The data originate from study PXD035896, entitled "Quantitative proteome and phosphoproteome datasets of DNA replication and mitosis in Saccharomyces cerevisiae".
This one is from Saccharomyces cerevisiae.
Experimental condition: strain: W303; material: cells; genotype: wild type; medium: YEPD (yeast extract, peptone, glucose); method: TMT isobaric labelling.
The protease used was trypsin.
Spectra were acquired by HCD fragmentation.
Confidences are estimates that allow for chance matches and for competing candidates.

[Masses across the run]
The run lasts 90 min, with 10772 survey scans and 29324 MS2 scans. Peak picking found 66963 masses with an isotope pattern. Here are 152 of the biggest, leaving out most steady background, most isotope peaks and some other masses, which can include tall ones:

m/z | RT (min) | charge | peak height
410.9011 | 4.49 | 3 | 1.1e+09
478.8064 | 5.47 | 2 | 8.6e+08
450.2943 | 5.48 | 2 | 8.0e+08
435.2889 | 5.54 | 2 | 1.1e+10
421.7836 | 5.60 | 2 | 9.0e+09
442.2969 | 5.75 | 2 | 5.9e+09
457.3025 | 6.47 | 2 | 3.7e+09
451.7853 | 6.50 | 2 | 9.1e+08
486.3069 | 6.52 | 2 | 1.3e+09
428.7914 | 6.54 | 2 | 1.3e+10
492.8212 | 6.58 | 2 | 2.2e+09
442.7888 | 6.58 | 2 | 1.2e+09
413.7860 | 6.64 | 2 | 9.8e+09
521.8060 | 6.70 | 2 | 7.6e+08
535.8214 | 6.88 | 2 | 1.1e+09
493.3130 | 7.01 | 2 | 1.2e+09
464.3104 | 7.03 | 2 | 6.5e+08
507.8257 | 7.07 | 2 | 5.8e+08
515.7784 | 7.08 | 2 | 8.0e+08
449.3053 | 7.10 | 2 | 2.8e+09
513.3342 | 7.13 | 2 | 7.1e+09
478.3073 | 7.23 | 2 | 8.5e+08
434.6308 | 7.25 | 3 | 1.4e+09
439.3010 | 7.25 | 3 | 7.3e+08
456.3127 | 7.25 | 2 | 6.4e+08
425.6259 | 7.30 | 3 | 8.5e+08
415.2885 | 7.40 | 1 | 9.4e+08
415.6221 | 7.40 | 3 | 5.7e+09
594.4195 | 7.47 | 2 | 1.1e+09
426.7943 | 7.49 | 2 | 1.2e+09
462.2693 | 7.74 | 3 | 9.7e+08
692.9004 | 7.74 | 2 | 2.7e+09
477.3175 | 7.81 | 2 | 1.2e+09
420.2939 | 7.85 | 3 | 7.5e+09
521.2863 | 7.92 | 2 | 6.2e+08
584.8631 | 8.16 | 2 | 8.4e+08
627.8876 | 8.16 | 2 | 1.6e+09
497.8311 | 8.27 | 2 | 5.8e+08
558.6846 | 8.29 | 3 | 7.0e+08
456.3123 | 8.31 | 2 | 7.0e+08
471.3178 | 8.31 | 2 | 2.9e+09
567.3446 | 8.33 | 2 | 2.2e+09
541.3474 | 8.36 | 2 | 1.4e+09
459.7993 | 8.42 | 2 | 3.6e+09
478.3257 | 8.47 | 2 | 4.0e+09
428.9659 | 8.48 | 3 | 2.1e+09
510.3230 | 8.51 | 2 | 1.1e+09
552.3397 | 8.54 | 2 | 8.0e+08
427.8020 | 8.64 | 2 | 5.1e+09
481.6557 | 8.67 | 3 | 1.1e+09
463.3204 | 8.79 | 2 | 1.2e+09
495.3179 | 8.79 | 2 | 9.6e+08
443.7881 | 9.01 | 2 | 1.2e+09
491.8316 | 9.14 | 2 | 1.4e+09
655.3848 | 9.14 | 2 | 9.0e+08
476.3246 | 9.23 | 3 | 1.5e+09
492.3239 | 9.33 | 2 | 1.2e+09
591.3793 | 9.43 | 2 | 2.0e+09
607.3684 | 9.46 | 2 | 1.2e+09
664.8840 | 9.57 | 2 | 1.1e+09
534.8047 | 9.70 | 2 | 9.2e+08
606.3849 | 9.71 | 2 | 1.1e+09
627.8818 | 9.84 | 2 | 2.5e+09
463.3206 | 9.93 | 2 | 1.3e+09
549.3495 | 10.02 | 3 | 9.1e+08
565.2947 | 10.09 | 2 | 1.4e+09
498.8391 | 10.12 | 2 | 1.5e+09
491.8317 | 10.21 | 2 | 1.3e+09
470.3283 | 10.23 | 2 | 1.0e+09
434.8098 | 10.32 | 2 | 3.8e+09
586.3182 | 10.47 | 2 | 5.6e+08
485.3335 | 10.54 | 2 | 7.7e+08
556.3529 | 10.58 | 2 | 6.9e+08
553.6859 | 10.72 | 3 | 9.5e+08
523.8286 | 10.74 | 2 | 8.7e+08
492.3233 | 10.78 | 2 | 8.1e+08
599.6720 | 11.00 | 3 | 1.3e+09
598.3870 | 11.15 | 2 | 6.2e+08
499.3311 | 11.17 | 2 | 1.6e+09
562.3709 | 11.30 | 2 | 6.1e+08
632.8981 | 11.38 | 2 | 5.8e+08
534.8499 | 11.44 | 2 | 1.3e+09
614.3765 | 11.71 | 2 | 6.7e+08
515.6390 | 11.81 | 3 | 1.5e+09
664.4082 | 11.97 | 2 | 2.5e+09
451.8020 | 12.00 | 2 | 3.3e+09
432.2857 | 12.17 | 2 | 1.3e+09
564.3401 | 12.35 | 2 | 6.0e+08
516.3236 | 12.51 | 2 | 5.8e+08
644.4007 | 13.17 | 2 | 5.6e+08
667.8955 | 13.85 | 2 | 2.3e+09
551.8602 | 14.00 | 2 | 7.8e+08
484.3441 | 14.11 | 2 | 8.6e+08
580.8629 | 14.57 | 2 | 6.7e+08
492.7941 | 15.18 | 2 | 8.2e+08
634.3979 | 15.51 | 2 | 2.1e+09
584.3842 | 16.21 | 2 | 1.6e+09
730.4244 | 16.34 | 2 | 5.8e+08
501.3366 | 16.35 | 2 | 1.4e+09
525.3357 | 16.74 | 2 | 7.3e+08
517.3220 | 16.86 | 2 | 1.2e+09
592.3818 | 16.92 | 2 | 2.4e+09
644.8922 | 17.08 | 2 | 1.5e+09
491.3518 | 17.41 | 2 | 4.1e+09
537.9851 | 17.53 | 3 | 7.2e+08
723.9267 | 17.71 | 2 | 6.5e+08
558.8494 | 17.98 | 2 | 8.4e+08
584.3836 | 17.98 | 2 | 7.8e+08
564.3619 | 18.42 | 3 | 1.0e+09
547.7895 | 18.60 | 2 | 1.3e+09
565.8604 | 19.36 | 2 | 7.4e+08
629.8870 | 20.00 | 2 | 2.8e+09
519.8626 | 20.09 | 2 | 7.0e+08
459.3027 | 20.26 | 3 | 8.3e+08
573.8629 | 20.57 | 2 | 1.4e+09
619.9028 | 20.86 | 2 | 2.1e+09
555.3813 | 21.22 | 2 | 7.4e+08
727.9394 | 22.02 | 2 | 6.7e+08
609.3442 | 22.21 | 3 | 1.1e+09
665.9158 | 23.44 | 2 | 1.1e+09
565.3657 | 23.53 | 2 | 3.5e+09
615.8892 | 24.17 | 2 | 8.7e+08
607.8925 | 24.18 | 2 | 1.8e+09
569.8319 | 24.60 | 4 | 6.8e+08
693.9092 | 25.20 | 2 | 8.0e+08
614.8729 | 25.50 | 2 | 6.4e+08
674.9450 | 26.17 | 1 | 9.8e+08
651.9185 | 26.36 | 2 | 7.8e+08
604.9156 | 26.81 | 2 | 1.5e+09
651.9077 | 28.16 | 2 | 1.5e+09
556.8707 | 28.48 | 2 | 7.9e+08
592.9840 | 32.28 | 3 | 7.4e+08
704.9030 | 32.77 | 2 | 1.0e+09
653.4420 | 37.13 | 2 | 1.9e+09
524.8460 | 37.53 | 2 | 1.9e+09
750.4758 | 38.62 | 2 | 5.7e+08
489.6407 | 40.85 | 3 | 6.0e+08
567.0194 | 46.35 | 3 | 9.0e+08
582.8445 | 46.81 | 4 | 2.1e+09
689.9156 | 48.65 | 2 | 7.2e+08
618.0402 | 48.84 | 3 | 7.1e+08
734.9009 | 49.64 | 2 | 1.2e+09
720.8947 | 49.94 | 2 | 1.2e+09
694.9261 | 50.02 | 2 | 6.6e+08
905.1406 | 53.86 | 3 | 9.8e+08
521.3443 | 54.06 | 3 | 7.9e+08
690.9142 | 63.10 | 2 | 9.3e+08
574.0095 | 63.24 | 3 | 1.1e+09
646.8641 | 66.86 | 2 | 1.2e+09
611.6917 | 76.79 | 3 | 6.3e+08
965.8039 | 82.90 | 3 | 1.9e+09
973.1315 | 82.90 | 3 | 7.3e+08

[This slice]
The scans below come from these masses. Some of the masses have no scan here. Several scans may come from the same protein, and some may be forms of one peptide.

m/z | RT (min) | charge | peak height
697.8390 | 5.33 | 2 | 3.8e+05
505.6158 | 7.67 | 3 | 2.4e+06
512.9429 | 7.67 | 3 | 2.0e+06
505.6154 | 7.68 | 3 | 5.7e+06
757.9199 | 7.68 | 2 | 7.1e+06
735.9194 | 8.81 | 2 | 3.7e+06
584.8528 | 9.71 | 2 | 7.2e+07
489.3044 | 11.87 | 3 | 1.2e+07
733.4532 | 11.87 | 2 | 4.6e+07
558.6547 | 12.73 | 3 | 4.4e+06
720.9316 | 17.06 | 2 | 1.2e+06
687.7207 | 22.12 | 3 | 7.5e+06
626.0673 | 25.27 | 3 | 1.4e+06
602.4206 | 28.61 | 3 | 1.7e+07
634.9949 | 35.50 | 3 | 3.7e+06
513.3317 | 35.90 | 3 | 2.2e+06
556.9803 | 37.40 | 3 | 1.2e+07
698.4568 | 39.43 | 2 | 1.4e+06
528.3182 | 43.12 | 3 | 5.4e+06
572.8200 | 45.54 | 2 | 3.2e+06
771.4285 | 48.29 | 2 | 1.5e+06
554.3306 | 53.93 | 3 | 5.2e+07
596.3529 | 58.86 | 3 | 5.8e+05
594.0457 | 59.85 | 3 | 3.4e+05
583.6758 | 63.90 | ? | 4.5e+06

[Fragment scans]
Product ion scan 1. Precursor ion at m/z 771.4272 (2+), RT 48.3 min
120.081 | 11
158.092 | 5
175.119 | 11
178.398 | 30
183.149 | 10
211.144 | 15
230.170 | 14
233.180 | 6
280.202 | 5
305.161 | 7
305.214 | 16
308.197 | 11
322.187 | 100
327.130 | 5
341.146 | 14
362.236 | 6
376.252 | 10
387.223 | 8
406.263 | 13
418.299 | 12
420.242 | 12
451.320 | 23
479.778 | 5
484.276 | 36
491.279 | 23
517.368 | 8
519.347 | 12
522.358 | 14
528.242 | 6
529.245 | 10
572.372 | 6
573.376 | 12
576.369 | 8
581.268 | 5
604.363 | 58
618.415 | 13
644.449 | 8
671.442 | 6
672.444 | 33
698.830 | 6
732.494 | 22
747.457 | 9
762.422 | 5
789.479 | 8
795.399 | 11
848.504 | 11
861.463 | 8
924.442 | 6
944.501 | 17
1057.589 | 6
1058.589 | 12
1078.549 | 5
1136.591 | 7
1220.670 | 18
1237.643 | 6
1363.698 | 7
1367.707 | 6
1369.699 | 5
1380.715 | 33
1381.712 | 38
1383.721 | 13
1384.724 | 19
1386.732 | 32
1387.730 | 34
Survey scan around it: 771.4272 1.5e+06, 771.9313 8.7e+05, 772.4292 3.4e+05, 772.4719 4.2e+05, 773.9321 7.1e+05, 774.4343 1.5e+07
ID: (tmtpro)-TLVETLSGDFR
Confidence: near certain, 99%
Annotation: 120.081: Imm-F | 158.092: y1-NH3 | 175.119: y1 | 305.161: y2-NH3 | 305.214: cleaved tag | 322.187: y2 | 406.263: b1 | 519.347: b2 | 581.268: y5 | 618.415: b3 | 747.457: b4 | 762.422: precursor-H2O 2+ | 795.399: y7 | 848.504: b5 | 924.442: y8 | 1136.591: y10 | 1220.670: b9

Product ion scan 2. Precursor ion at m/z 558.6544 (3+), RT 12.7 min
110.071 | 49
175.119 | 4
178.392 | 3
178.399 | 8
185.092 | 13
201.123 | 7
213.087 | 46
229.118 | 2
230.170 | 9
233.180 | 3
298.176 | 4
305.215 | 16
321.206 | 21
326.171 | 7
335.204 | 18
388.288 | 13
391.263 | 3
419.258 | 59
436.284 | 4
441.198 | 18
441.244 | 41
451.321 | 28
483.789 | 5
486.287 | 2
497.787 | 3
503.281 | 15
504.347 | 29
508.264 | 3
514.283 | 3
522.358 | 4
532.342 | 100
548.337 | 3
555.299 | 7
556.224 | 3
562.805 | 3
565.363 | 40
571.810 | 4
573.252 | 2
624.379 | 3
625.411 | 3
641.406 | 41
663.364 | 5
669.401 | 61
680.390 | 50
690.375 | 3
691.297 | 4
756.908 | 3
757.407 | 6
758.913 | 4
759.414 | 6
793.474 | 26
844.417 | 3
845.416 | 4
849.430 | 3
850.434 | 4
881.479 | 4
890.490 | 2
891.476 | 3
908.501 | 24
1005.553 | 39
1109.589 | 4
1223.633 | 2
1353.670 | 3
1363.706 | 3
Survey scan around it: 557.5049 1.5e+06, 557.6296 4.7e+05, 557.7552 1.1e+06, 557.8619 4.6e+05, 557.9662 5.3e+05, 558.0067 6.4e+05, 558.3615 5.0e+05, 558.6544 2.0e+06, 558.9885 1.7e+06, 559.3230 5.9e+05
ID: (tmtpro)-NLHPDIDNK(tmtpro)
Confidence: near certain, 99%
Annotation: 110.071: Imm-H | 185.092: int. PD-CO | 201.123: int. DI-CO | 213.087: int. PD | 229.118: int. DI | 305.215: cleaved tag | 326.171: int. PDI | 335.204: b3 2+ | 391.263: a1 | 419.258: b1 | 441.198: int. PDID | 441.244: b5 2+ | 451.321: y1 | 497.787: b6 2+ | 503.281: y6 2+ | 504.347: a2 | 532.342: b2 | 548.337: y2-NH3 | 555.299: b7 2+ | 562.805: y7-H2O 2+ | 565.363: y2 | 571.810: y7 2+ | 641.406: a3 | 663.364: y3-NH3 | 669.401: b3 | 680.390: y3 | 793.474: y4 | 881.479: b5 | 890.490: y5-H2O | 891.476: y5-NH3 | 908.501: y5 | 1005.553: y6 | 1109.589: b7 | 1223.633: b8

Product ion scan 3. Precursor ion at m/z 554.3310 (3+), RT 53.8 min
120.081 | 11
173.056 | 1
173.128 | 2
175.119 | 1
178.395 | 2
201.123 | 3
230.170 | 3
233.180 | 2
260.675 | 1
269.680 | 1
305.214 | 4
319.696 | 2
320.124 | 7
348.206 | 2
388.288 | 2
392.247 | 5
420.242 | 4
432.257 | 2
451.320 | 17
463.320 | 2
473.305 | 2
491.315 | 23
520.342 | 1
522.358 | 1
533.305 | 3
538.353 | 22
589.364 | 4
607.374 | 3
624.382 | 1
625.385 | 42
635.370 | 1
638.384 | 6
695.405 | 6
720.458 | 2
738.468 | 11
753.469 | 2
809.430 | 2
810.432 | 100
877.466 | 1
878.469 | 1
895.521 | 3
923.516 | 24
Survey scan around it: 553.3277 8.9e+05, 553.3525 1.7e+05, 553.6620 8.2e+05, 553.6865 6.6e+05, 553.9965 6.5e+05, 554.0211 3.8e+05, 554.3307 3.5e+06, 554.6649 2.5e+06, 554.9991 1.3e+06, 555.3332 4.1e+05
ID: (tmtpro)-SVFGDILSSK(tmtpro)
Confidence: near certain, 99%
Annotation: 120.081: Imm-F | 173.056: int. GD | 173.128: int. LS-CO | 201.123: int. LS | 260.675: y2-H2O 2+ | 269.680: y2 2+ | 305.214: cleaved tag | 320.124: int. FGD | 392.247: b1 | 451.320: y1 | 463.320: a2 | 473.305: b2-H2O | 491.315: b2 | 520.342: y2-H2O | 538.353: y2 | 607.374: y3-H2O | 625.385: y3 | 635.370: y9 2+ | 638.384: b3 | 695.405: b4 | 720.458: y4-H2O | 738.468: y4 | 810.432: b5 | 895.521: a6 | 923.516: b6

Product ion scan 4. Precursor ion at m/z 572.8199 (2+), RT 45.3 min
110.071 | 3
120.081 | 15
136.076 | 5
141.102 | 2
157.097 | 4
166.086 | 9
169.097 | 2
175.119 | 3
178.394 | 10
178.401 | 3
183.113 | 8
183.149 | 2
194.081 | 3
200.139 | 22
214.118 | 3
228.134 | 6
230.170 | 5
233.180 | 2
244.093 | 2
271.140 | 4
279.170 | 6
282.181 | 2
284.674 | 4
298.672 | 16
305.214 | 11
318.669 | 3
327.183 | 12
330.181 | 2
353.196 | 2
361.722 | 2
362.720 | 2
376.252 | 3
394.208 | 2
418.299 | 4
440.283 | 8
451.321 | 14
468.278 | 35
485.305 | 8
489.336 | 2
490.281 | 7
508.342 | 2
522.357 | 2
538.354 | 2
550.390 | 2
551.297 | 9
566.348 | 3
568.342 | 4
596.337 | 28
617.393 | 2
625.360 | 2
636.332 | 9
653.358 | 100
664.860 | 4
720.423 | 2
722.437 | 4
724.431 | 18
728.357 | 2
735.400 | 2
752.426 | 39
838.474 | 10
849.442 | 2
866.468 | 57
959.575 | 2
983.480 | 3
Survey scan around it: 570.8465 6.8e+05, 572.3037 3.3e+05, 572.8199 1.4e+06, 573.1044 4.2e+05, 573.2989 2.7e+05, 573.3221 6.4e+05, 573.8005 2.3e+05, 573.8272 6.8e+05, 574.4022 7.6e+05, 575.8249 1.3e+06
ID: (tmtpro)-YQGVNLF
Confidence: near certain, 99%
Annotation: 120.081: Imm-F | 136.076: Imm-Y | 157.097: int. GV | 166.086: y1 | 200.139: int. NL-CO | 214.118: int. VN | 228.134: int. NL | 271.140: int. GVN | 279.170: y2 | 305.214: cleaved tag | 440.283: a1 | 468.278: b1 | 568.342: a2 | 596.337: b2 | 625.360: a3 | 636.332: b3-NH3 | 653.358: b3 | 724.431: a4 | 735.400: b4-NH3 | 752.426: b4 | 838.474: a5 | 849.442: b5-NH3 | 866.468: b5

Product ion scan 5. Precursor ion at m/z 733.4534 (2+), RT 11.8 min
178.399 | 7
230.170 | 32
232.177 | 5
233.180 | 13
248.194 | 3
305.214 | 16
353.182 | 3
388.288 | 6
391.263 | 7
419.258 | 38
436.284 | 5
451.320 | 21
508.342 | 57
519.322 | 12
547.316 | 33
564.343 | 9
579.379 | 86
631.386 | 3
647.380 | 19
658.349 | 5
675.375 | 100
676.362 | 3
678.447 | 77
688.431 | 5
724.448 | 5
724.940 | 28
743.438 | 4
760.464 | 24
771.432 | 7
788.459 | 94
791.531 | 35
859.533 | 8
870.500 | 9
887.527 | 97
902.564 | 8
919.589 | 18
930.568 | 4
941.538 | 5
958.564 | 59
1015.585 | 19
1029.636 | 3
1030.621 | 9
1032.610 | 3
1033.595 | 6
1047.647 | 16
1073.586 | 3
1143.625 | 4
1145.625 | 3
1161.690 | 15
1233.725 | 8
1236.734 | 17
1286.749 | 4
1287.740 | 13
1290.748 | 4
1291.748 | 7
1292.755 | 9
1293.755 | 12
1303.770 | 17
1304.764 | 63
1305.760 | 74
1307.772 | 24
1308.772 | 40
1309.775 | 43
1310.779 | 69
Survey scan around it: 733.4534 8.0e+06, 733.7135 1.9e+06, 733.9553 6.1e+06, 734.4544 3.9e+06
ID: (tmtpro)-NQQIVAGK(tmtpro)
Confidence: near certain, 99%
Annotation: 305.214: cleaved tag | 391.263: a1 | 419.258: b1 | 451.320: y1 | 508.342: y2 | 519.322: a2 | 547.316: b2 | 579.379: y3 | 647.380: a3 | 658.349: b3-NH3 | 675.375: b3 | 678.447: y4 | 724.448: precursor-H2O 2+ | 724.940: precursor-NH3 2+ | 760.464: a4 | 771.432: b4-NH3 | 788.459: b4 | 791.531: y5 | 859.533: a5 | 870.500: b5-NH3 | 887.527: b5 | 902.564: y6-NH3 | 919.589: y6 | 930.568: a6 | 941.538: b6-NH3 | 958.564: b6 | 1015.585: b7 | 1030.621: y7-NH3 | 1047.647: y7

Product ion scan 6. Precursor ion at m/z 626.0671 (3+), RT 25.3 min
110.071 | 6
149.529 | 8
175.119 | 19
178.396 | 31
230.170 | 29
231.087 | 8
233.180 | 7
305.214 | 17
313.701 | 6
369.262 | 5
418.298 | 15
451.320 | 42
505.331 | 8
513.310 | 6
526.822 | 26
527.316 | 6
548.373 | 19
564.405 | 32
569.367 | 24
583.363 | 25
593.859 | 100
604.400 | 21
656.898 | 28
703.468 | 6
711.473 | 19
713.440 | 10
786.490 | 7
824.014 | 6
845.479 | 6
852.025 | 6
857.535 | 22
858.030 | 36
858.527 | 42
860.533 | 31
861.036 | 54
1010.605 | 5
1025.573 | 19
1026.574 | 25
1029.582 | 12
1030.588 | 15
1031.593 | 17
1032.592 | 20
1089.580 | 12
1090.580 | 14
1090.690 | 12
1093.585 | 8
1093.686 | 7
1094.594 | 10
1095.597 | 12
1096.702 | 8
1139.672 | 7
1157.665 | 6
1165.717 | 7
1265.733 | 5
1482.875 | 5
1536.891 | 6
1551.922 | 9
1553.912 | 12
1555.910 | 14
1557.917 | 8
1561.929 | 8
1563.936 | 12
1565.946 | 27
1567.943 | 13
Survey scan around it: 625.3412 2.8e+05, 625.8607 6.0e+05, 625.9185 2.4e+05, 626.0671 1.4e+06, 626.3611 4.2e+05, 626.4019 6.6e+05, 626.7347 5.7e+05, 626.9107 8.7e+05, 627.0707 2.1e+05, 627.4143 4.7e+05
ID: (tmtpro)-K(tmtpro)GSGNIFIK(tmtpro)
Confidence: near certain, 98%
Annotation: 305.214: cleaved tag | 369.262: b1 2+ | 451.320: y1 | 526.822: b5 2+ | 564.405: y2 | 583.363: b6 2+ | 656.898: b7 2+ | 711.473: y3 | 713.440: b8 2+ | 1139.672: y8 | 1165.717: b6

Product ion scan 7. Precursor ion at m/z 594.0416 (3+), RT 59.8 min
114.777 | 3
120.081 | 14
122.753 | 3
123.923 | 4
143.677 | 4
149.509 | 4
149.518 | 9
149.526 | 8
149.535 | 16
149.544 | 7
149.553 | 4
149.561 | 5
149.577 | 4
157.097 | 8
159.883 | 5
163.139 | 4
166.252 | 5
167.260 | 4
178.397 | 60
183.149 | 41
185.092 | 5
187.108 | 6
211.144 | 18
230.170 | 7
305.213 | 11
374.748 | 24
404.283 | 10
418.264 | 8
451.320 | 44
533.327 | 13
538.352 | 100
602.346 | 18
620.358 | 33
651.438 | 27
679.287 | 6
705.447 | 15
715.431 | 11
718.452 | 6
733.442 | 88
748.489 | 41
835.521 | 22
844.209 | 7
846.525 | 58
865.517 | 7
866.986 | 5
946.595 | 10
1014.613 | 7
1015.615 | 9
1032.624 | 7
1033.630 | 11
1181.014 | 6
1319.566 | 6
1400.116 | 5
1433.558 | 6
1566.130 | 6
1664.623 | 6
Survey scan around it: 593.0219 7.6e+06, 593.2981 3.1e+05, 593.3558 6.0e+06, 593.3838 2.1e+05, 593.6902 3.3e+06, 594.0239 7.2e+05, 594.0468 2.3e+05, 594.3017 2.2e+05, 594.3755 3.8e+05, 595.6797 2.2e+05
ID: (tmtpro)-VESLLVSPISK(tmtpro)
Confidence: near certain, 99%
Annotation: 157.097: int. SP-CO | 183.149: int. PI-CO | 185.092: int. SP | 187.108: int. VS | 211.144: int. PI | 305.213: cleaved tag | 374.748: y4 2+ | 404.283: b1 | 418.264: y5 2+ | 451.320: y1 | 533.327: b2 | 538.352: y2 | 602.346: b3-H2O | 620.358: b3 | 651.438: y3 | 705.447: a4 | 715.431: b4-H2O | 733.442: b4 | 748.489: y4 | 835.521: y5 | 846.525: b5 | 1014.613: b7-H2O | 1032.624: b7

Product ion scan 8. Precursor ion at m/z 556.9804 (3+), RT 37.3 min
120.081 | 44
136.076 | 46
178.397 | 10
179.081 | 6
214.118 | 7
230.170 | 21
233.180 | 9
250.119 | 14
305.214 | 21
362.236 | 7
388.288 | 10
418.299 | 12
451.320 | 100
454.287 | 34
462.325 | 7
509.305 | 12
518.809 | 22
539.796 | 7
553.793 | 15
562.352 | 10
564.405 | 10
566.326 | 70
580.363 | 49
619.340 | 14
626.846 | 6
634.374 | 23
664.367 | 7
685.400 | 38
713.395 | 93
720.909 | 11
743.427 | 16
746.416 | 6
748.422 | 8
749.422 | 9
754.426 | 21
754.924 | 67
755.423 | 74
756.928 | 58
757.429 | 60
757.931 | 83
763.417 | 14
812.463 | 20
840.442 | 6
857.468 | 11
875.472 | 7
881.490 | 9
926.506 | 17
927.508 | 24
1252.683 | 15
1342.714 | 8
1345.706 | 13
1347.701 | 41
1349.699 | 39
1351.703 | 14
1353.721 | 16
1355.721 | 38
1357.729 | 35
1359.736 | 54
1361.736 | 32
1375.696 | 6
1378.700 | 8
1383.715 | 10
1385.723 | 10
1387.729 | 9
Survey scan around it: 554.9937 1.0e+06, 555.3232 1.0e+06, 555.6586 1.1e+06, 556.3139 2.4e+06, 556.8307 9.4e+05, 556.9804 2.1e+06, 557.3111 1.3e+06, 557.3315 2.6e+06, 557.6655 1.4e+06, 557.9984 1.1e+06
ID: (tmtpro)-GFGFVNYEK(tmtpro)
Confidence: near certain, 99%
Annotation: 120.081: Imm-F | 136.076: Imm-Y | 305.214: cleaved tag | 362.236: b1 | 451.320: y1 | 509.305: b2 | 562.352: y2-H2O | 566.326: b3 | 580.363: y2 | 685.400: a4 | 713.395: b4 | 743.427: y3 | 812.463: b5 | 840.442: y4-NH3 | 857.468: y4 | 926.506: b6

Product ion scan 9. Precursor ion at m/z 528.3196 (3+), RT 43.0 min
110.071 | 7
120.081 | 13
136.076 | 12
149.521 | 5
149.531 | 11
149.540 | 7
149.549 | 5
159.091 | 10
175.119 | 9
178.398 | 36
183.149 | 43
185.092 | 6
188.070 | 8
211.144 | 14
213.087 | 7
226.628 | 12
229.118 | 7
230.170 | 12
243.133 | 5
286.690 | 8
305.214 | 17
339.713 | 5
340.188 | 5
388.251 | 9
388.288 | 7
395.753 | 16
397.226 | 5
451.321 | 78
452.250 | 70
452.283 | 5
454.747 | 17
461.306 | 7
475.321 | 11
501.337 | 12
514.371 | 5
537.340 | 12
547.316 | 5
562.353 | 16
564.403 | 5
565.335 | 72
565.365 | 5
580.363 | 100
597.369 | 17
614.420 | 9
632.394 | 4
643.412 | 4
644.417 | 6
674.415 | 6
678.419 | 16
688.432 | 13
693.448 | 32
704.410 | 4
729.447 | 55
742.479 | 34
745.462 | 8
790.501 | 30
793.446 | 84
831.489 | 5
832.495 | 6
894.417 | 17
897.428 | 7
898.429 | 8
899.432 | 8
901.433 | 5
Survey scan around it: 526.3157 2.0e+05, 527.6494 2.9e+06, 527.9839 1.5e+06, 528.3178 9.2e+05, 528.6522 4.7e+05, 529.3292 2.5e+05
ID: (tmtpro)-M(ox)ILDPLEK(tmtpro)
Confidence: near certain, 99%
Annotation: 183.149: int. PL-CO | 185.092: int. DP-CO | 211.144: int. PL | 213.087: int. DP | 229.118: int. LD | 243.133: int. LE | 305.214: cleaved tag | 340.188: int. PLE | 395.753: y4 2+ | 451.321: y1 | 452.250: b1 | 501.337: b2-CH4SO | 537.340: a2 | 562.353: y2-H2O | 565.335: b2 | 580.363: y2 | 614.420: b3-CH4SO | 678.419: b3 | 693.448: y3 | 729.447: b4-CH4SO | 790.501: y4 | 793.446: b4

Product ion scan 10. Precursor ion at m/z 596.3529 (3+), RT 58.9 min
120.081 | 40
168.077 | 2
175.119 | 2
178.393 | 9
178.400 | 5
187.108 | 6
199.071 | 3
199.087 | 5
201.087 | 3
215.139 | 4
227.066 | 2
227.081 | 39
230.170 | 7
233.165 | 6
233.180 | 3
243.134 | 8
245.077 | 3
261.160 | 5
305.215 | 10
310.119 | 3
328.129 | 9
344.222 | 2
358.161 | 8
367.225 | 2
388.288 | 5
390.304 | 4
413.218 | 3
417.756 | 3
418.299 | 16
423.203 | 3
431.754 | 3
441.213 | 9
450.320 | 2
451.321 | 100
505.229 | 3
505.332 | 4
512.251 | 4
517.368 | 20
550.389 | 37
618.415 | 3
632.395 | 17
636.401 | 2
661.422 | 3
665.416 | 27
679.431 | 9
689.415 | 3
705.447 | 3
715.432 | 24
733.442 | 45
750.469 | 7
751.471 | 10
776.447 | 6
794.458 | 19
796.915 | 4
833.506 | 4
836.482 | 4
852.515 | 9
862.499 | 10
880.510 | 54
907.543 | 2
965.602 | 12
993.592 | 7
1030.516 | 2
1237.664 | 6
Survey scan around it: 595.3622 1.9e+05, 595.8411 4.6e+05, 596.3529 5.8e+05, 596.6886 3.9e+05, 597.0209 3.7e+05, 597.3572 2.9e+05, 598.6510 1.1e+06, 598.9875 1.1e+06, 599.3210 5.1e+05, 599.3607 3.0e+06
ID: (tmtpro)-LVDTFLEDVK(tmtpro)
Confidence: near certain, 99%
Annotation: 120.081: Imm-F | 215.139: int. LE-CO | 227.066: int. ED-H2O | 233.165: int. FL-CO | 243.134: int. LE | 245.077: int. ED | 261.160: int. FL | 305.215: cleaved tag | 358.161: int. LED | 390.304: a1 | 418.299: b1 | 451.321: y1 | 505.229: int. FLED | 517.368: b2 | 550.389: y2 | 632.395: b3 | 665.416: y3 | 705.447: a4 | 715.432: b4-H2O | 733.442: b4 | 776.447: y4-H2O | 794.458: y4 | 852.515: a5 | 862.499: b5-H2O | 880.510: b5 | 907.543: y5 | 965.602: a6 | 993.592: b6 | 1237.664: b8

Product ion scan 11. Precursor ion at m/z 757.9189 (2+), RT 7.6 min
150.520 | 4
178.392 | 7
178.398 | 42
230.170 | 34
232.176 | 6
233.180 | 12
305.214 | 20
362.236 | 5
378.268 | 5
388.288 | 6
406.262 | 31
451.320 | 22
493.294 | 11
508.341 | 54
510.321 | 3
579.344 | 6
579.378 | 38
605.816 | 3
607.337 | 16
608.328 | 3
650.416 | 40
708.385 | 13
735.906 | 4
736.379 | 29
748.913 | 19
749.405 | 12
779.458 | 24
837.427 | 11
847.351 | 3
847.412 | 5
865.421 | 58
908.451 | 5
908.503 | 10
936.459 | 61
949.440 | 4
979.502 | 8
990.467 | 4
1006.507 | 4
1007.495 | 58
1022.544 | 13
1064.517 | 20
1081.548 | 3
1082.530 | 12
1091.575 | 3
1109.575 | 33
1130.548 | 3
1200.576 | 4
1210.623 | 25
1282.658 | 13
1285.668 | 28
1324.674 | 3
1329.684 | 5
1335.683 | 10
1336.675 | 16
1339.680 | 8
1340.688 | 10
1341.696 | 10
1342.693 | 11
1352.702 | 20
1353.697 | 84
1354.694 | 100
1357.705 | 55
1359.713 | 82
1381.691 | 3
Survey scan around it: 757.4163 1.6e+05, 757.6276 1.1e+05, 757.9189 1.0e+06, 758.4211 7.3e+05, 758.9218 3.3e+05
ID: (tmtpro)-TSNEEAAGK(tmtpro)
Confidence: near certain, 99%
Annotation: 305.214: cleaved tag | 378.268: a1 | 406.262: b1 | 451.320: y1 | 493.294: b2 | 508.341: y2 | 579.344: a3 | 579.378: y3 | 607.337: b3 | 650.416: y4 | 708.385: a4 | 736.379: b4 | 748.913: precursor-H2O 2+ | 749.405: precursor-NH3 2+ | 779.458: y5 | 837.427: a5 | 847.412: b5-H2O | 865.421: b5 | 908.503: y6 | 936.459: b6 | 979.502: a7 | 990.467: b7-NH3 | 1007.495: b7 | 1022.544: y7 | 1064.517: b8 | 1109.575: y8

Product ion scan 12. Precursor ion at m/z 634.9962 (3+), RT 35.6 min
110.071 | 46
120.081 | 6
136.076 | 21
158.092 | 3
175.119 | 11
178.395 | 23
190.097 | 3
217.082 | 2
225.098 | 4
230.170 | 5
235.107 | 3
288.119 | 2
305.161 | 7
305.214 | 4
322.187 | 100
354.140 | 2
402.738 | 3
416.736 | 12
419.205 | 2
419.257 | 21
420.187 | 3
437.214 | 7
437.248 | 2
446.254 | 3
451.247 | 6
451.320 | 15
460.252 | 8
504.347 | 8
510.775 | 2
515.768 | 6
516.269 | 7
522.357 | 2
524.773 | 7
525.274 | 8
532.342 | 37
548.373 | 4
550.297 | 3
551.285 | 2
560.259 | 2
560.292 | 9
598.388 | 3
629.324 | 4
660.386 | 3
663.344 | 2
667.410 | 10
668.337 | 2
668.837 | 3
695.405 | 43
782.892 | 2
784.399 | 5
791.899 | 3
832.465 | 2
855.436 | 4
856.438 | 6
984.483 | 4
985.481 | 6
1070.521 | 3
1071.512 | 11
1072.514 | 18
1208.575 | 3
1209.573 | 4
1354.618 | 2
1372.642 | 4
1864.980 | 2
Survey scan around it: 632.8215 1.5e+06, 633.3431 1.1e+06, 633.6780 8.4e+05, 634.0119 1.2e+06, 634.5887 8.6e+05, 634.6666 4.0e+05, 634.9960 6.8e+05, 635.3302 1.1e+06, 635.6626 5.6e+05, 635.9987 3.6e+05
ID: (tmtpro)-NLYHSEAFSIN(deam)FR
Confidence: near certain, 99%
Annotation: 110.071: Imm-H | 120.081: Imm-F | 136.076: Imm-Y | 158.092: y1-NH3 | 175.119: y1 | 217.082: int. SE | 225.098: int. HS | 235.107: int. FS | 288.119: int. SEA | 305.161: y2-NH3 | 305.214: cleaved tag | 322.187: y2 | 354.140: int. HSE | 416.736: b4 2+ | 419.205: y3-H2O | 419.257: b1 | 420.187: y3-NH3 | 437.214: y3 | 451.247: b5-H2O 2+ | 460.252: b5 2+ | 504.347: a2 | 515.768: b6-H2O 2+ | 516.269: b6-H2O 2+ iso1 | 524.773: b6 2+ | 525.274: b6 2+ iso1 | 532.342: b2 | 550.297: y4 | 551.285: b7-H2O 2+ | 560.292: b7 2+ | 629.324: precursor-NH3 3+ | 667.410: a3 | 668.337: b9-H2O 2+ | 695.405: b3 | 784.399: y6 | 832.465: b4 | 855.436: y7 | 984.483: y8 | 1071.512: y9 | 1208.575: y10 | 1209.573: y10 iso1 | 1354.618: y11-NH3

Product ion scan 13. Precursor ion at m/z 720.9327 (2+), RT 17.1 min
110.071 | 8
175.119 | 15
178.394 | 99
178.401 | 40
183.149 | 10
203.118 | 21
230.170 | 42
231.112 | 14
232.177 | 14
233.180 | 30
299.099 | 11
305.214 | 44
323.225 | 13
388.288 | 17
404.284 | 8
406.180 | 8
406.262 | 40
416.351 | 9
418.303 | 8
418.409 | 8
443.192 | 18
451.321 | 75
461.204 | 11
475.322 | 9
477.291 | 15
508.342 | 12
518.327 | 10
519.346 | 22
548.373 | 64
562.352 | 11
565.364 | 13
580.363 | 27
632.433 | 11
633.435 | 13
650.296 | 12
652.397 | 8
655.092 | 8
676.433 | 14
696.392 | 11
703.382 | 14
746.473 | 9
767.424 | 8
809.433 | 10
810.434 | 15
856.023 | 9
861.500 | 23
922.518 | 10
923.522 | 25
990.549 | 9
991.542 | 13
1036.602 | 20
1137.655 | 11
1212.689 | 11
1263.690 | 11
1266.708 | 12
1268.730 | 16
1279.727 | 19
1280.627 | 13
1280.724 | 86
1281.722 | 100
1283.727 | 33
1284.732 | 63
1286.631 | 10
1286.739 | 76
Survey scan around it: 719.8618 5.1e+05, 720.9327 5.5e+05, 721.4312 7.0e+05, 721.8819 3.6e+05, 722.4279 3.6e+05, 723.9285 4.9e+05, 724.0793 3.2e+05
ID: (tmtpro)-TILNDEK(tmtpro)
Confidence: very likely, 85%
Annotation: 305.214: cleaved tag | 406.262: b1 | 451.321: y1 | 519.346: b2 | 562.352: y2-H2O | 580.363: y2 | 632.433: b3 | 746.473: b4 | 809.433: y4 | 861.500: b5 | 922.518: y5 | 990.549: b6

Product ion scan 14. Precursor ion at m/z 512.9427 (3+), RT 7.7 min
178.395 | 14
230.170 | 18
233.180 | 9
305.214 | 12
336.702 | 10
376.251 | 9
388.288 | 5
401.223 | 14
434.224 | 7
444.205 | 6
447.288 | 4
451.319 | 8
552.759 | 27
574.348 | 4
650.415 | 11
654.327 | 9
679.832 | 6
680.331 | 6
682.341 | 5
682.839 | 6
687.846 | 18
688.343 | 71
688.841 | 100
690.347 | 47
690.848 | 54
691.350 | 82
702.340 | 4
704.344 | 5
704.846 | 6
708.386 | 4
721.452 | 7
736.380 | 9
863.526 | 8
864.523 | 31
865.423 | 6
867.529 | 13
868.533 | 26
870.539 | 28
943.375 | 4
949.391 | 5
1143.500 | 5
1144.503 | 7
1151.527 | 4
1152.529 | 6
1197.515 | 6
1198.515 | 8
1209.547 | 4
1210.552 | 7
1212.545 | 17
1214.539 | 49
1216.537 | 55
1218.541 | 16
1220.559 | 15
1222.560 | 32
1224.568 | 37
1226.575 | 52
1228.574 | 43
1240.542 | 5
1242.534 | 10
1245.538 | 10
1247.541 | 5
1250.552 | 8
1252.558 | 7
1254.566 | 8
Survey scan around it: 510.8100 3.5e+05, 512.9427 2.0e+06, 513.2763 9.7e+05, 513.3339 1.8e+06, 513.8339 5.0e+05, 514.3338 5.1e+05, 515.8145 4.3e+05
ID: unassigned

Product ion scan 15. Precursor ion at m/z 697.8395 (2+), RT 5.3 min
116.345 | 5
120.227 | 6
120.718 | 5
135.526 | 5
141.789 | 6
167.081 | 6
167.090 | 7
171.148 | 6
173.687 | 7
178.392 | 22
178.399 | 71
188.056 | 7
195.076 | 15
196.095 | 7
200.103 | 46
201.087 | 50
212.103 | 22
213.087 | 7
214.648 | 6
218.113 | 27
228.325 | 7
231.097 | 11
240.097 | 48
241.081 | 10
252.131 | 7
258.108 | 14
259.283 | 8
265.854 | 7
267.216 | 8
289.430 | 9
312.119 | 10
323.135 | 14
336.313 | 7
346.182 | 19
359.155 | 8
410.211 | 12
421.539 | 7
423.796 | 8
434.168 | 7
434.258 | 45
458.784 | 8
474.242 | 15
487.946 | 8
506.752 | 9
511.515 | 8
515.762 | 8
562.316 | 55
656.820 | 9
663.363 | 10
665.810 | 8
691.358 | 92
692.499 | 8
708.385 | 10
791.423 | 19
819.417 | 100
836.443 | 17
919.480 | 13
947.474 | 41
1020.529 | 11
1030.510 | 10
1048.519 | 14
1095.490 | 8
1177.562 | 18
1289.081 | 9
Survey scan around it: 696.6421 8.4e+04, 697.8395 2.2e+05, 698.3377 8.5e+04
ID: (tmtpro)-EQEQQTEQA
Confidence: near certain, 99%
Annotation: 200.103: y2-H2O | 201.087: y2-NH3 | 213.087: int. TE-H2O | 218.113: y2 | 231.097: int. TE | 240.097: int. QE-H2O | 258.108: int. QE | 359.155: int. QTE | 434.258: b1 | 562.316: b2 | 663.363: a3 | 691.358: b3 | 791.423: a4 | 819.417: b4 | 919.480: a5 | 947.474: b5 | 1020.529: a6 | 1030.510: b6-H2O | 1048.519: b6 | 1177.562: b7

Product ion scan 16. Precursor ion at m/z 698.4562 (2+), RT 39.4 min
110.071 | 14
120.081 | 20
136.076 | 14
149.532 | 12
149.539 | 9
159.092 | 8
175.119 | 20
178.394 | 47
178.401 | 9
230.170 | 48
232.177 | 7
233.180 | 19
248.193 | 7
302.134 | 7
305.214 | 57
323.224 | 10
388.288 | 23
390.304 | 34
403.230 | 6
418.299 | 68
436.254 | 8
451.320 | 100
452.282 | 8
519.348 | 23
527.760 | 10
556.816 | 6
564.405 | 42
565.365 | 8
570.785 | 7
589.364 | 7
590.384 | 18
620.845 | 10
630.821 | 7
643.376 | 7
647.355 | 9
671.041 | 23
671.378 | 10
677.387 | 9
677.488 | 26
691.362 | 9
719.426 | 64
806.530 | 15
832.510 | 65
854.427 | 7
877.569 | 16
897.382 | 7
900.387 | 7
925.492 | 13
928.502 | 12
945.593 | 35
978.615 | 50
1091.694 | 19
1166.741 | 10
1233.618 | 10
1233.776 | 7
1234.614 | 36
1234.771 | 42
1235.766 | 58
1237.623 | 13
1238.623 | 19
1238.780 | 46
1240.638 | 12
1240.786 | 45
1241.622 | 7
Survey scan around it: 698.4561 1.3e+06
ID: (tmtpro)-ITAEILK(tmtpro)
Confidence: likely, 65%
Competing matches: (tmtpro)-ITAELLK(tmtpro) (long shot, 30%); (tmtpro)-LTAELLK(tmtpro) (long shot, 5%)
Annotation under the best match: 302.134: int. TAE | 305.214: cleaved tag | 390.304: a1 | 418.299: b1 | 451.320: y1 | 519.348: b2 | 564.405: y2 | 590.384: b3 | 677.488: y3 | 719.426: b4 | 806.530: y4 | 832.510: b5 | 877.569: y5 | 945.593: b6 | 978.615: y6

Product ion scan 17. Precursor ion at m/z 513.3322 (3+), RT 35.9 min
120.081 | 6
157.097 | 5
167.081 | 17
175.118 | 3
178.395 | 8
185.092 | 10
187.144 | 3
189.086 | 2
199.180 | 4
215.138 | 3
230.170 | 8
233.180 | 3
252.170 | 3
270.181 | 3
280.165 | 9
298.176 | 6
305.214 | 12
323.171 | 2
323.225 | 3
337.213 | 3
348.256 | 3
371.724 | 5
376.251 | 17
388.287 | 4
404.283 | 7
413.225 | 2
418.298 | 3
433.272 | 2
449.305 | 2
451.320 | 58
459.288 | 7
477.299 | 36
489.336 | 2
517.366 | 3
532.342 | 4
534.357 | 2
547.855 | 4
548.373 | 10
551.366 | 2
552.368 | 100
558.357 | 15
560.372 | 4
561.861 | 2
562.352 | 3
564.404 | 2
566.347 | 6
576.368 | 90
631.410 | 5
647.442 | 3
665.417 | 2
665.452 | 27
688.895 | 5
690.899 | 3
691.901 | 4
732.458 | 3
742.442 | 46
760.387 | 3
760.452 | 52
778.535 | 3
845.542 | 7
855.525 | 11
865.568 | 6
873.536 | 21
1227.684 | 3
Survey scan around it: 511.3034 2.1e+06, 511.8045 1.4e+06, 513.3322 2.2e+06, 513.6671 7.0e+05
ID: (tmtpro)-ATVPSLITK(tmtpro)
Confidence: near certain, 99%
Annotation: 157.097: int. PS-CO | 167.081: int. PS-H2O | 185.092: int. PS | 187.144: int. IT-CO | 215.138: int. IT | 280.165: int. TVP-H2O | 298.176: int. TVP | 305.214: cleaved tag | 348.256: a1 | 376.251: b1 | 449.305: a2 | 451.320: y1 | 459.288: b2-H2O | 477.299: b2 | 534.357: y2-H2O | 548.373: a3 | 552.368: y2 | 558.357: b3-H2O | 576.368: b3 | 647.442: y3-H2O | 665.452: y3 | 732.458: a5 | 742.442: b5-H2O | 760.452: b5 | 778.535: y4 | 845.542: a6 | 855.525: b6-H2O | 865.568: y5 | 873.536: b6

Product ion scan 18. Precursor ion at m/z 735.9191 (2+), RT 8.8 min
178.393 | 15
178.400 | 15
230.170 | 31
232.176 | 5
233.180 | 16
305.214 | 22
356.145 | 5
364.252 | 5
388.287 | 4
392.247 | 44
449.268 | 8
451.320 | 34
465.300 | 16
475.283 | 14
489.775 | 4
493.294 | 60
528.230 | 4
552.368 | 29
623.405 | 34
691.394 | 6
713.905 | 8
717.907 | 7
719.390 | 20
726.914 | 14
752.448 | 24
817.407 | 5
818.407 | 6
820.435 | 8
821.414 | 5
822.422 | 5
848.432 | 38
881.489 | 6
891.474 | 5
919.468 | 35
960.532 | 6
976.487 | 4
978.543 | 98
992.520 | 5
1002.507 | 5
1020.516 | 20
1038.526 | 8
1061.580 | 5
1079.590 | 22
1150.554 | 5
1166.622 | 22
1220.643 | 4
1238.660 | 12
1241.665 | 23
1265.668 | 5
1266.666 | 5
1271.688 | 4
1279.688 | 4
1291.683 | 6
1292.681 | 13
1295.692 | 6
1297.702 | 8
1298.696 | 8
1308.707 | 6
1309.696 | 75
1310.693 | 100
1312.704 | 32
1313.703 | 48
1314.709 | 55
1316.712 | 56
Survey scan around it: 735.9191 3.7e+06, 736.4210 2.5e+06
ID: (tmtpro)-STPEEATK(tmtpro)
Confidence: near certain, 99%
Annotation: 305.214: cleaved tag | 356.145: int. PEE | 364.252: a1 | 392.247: b1 | 451.320: y1 | 465.300: a2 | 475.283: b2-H2O | 489.775: y6 2+ | 493.294: b2 | 528.230: int. PEEAT | 552.368: y2 | 623.405: y3 | 691.394: a4 | 719.390: b4 | 726.914: precursor-H2O 2+ | 752.448: y4 | 820.435: a5 | 848.432: b5 | 881.489: y5 | 891.474: a6 | 919.468: b6 | 960.532: y6-H2O | 978.543: y6 | 992.520: a7 | 1002.507: b7-H2O | 1020.516: b7 | 1061.580: y7-H2O | 1079.590: y7

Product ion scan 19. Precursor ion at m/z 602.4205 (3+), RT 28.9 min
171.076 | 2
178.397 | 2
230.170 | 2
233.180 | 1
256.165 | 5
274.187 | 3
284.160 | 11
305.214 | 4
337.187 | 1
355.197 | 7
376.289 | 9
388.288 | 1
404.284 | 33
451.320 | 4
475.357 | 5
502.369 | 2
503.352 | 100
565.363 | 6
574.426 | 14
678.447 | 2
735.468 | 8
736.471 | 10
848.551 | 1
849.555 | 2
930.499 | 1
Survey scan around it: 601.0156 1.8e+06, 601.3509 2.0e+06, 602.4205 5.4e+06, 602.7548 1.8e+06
ID: unassigned

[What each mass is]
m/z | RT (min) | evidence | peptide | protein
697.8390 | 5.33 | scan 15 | (tmtpro)-EQEQQTEQA | PAB1
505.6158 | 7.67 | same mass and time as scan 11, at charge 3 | (tmtpro)-TSNEEAAGK(tmtpro) | PAB1
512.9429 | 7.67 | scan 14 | not assigned | -
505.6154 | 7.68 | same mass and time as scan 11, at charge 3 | (tmtpro)-TSNEEAAGK(tmtpro) | PAB1
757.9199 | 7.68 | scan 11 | (tmtpro)-TSNEEAAGK(tmtpro) | PAB1
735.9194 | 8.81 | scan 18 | (tmtpro)-STPEEATK(tmtpro) | PAB1
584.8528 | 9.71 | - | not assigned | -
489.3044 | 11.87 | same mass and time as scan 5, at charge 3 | (tmtpro)-NQQIVAGK(tmtpro) | PAB1
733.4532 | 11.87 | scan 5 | (tmtpro)-NQQIVAGK(tmtpro) | PAB1
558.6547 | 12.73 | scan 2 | (tmtpro)-NLHPDIDNK(tmtpro) | PAB1
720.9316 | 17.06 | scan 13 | (tmtpro)-TILNDEK(tmtpro) | BUR6
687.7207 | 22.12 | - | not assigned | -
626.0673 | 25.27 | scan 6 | (tmtpro)-K(tmtpro)GSGNIFIK(tmtpro) | PAB1
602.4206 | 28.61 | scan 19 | not assigned | -
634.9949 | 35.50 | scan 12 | (tmtpro)-NLYHSEAFSIN(deam)FR | SERPINA1 of Bos taurus, a contaminant
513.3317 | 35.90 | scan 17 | (tmtpro)-ATVPSLITK(tmtpro) | LIP5
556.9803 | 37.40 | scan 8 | (tmtpro)-GFGFVNYEK(tmtpro) | PAB1
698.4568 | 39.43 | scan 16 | (tmtpro)-ITAEILK(tmtpro) (I or L uncertain) | BUR6 (or a close relative)
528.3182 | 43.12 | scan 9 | (tmtpro)-M(ox)ILDPLEK(tmtpro) | LIP5
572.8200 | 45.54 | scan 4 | (tmtpro)-YQGVNLF | PAB1
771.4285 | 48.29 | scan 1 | (tmtpro)-TLVETLSGDFR | LIP5
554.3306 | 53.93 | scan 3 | (tmtpro)-SVFGDILSSK(tmtpro) | PAB1
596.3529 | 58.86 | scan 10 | (tmtpro)-LVDTFLEDVK(tmtpro) | SERPINA1 of Bos taurus, a contaminant
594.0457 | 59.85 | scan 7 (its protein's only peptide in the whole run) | (tmtpro)-VESLLVSPISK(tmtpro) | PRP43 (rests on one peptide)
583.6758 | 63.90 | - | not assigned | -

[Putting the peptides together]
- Scans 1, 9 and 17: 3 peptides of Lipoyl synthase, mitochondrial (LIP5, P32875). These scans cover residues 102-109, 251-261 and 311-319 of its 414 residues.
- Scans 2, 3, 4, 5, 6, 8, 11, 15 and 18: 9 peptides of Polyadenylate-binding protein, cytoplasmic and nuclear (PAB1, P04147). These scans cover residues 123-140, 147-156, 260-268, 319-325, 370-377, 383-390, 521-529 and 569-577 of its 577 residues.
- Scans 10 and 12: 2 peptides of Alpha-1-antiproteinase (SERPINA1, P34955, Bos taurus), a common contaminant. These scans cover residues 148-170 of its 416 residues.
- Scans 13 and 16: 2 peptides of Negative cofactor 2 complex subunit alpha (BUR6, P40096). These scans cover residues 106-112 and 114-120 of its 142 residues. 1 of the peptides could also come from a close relative.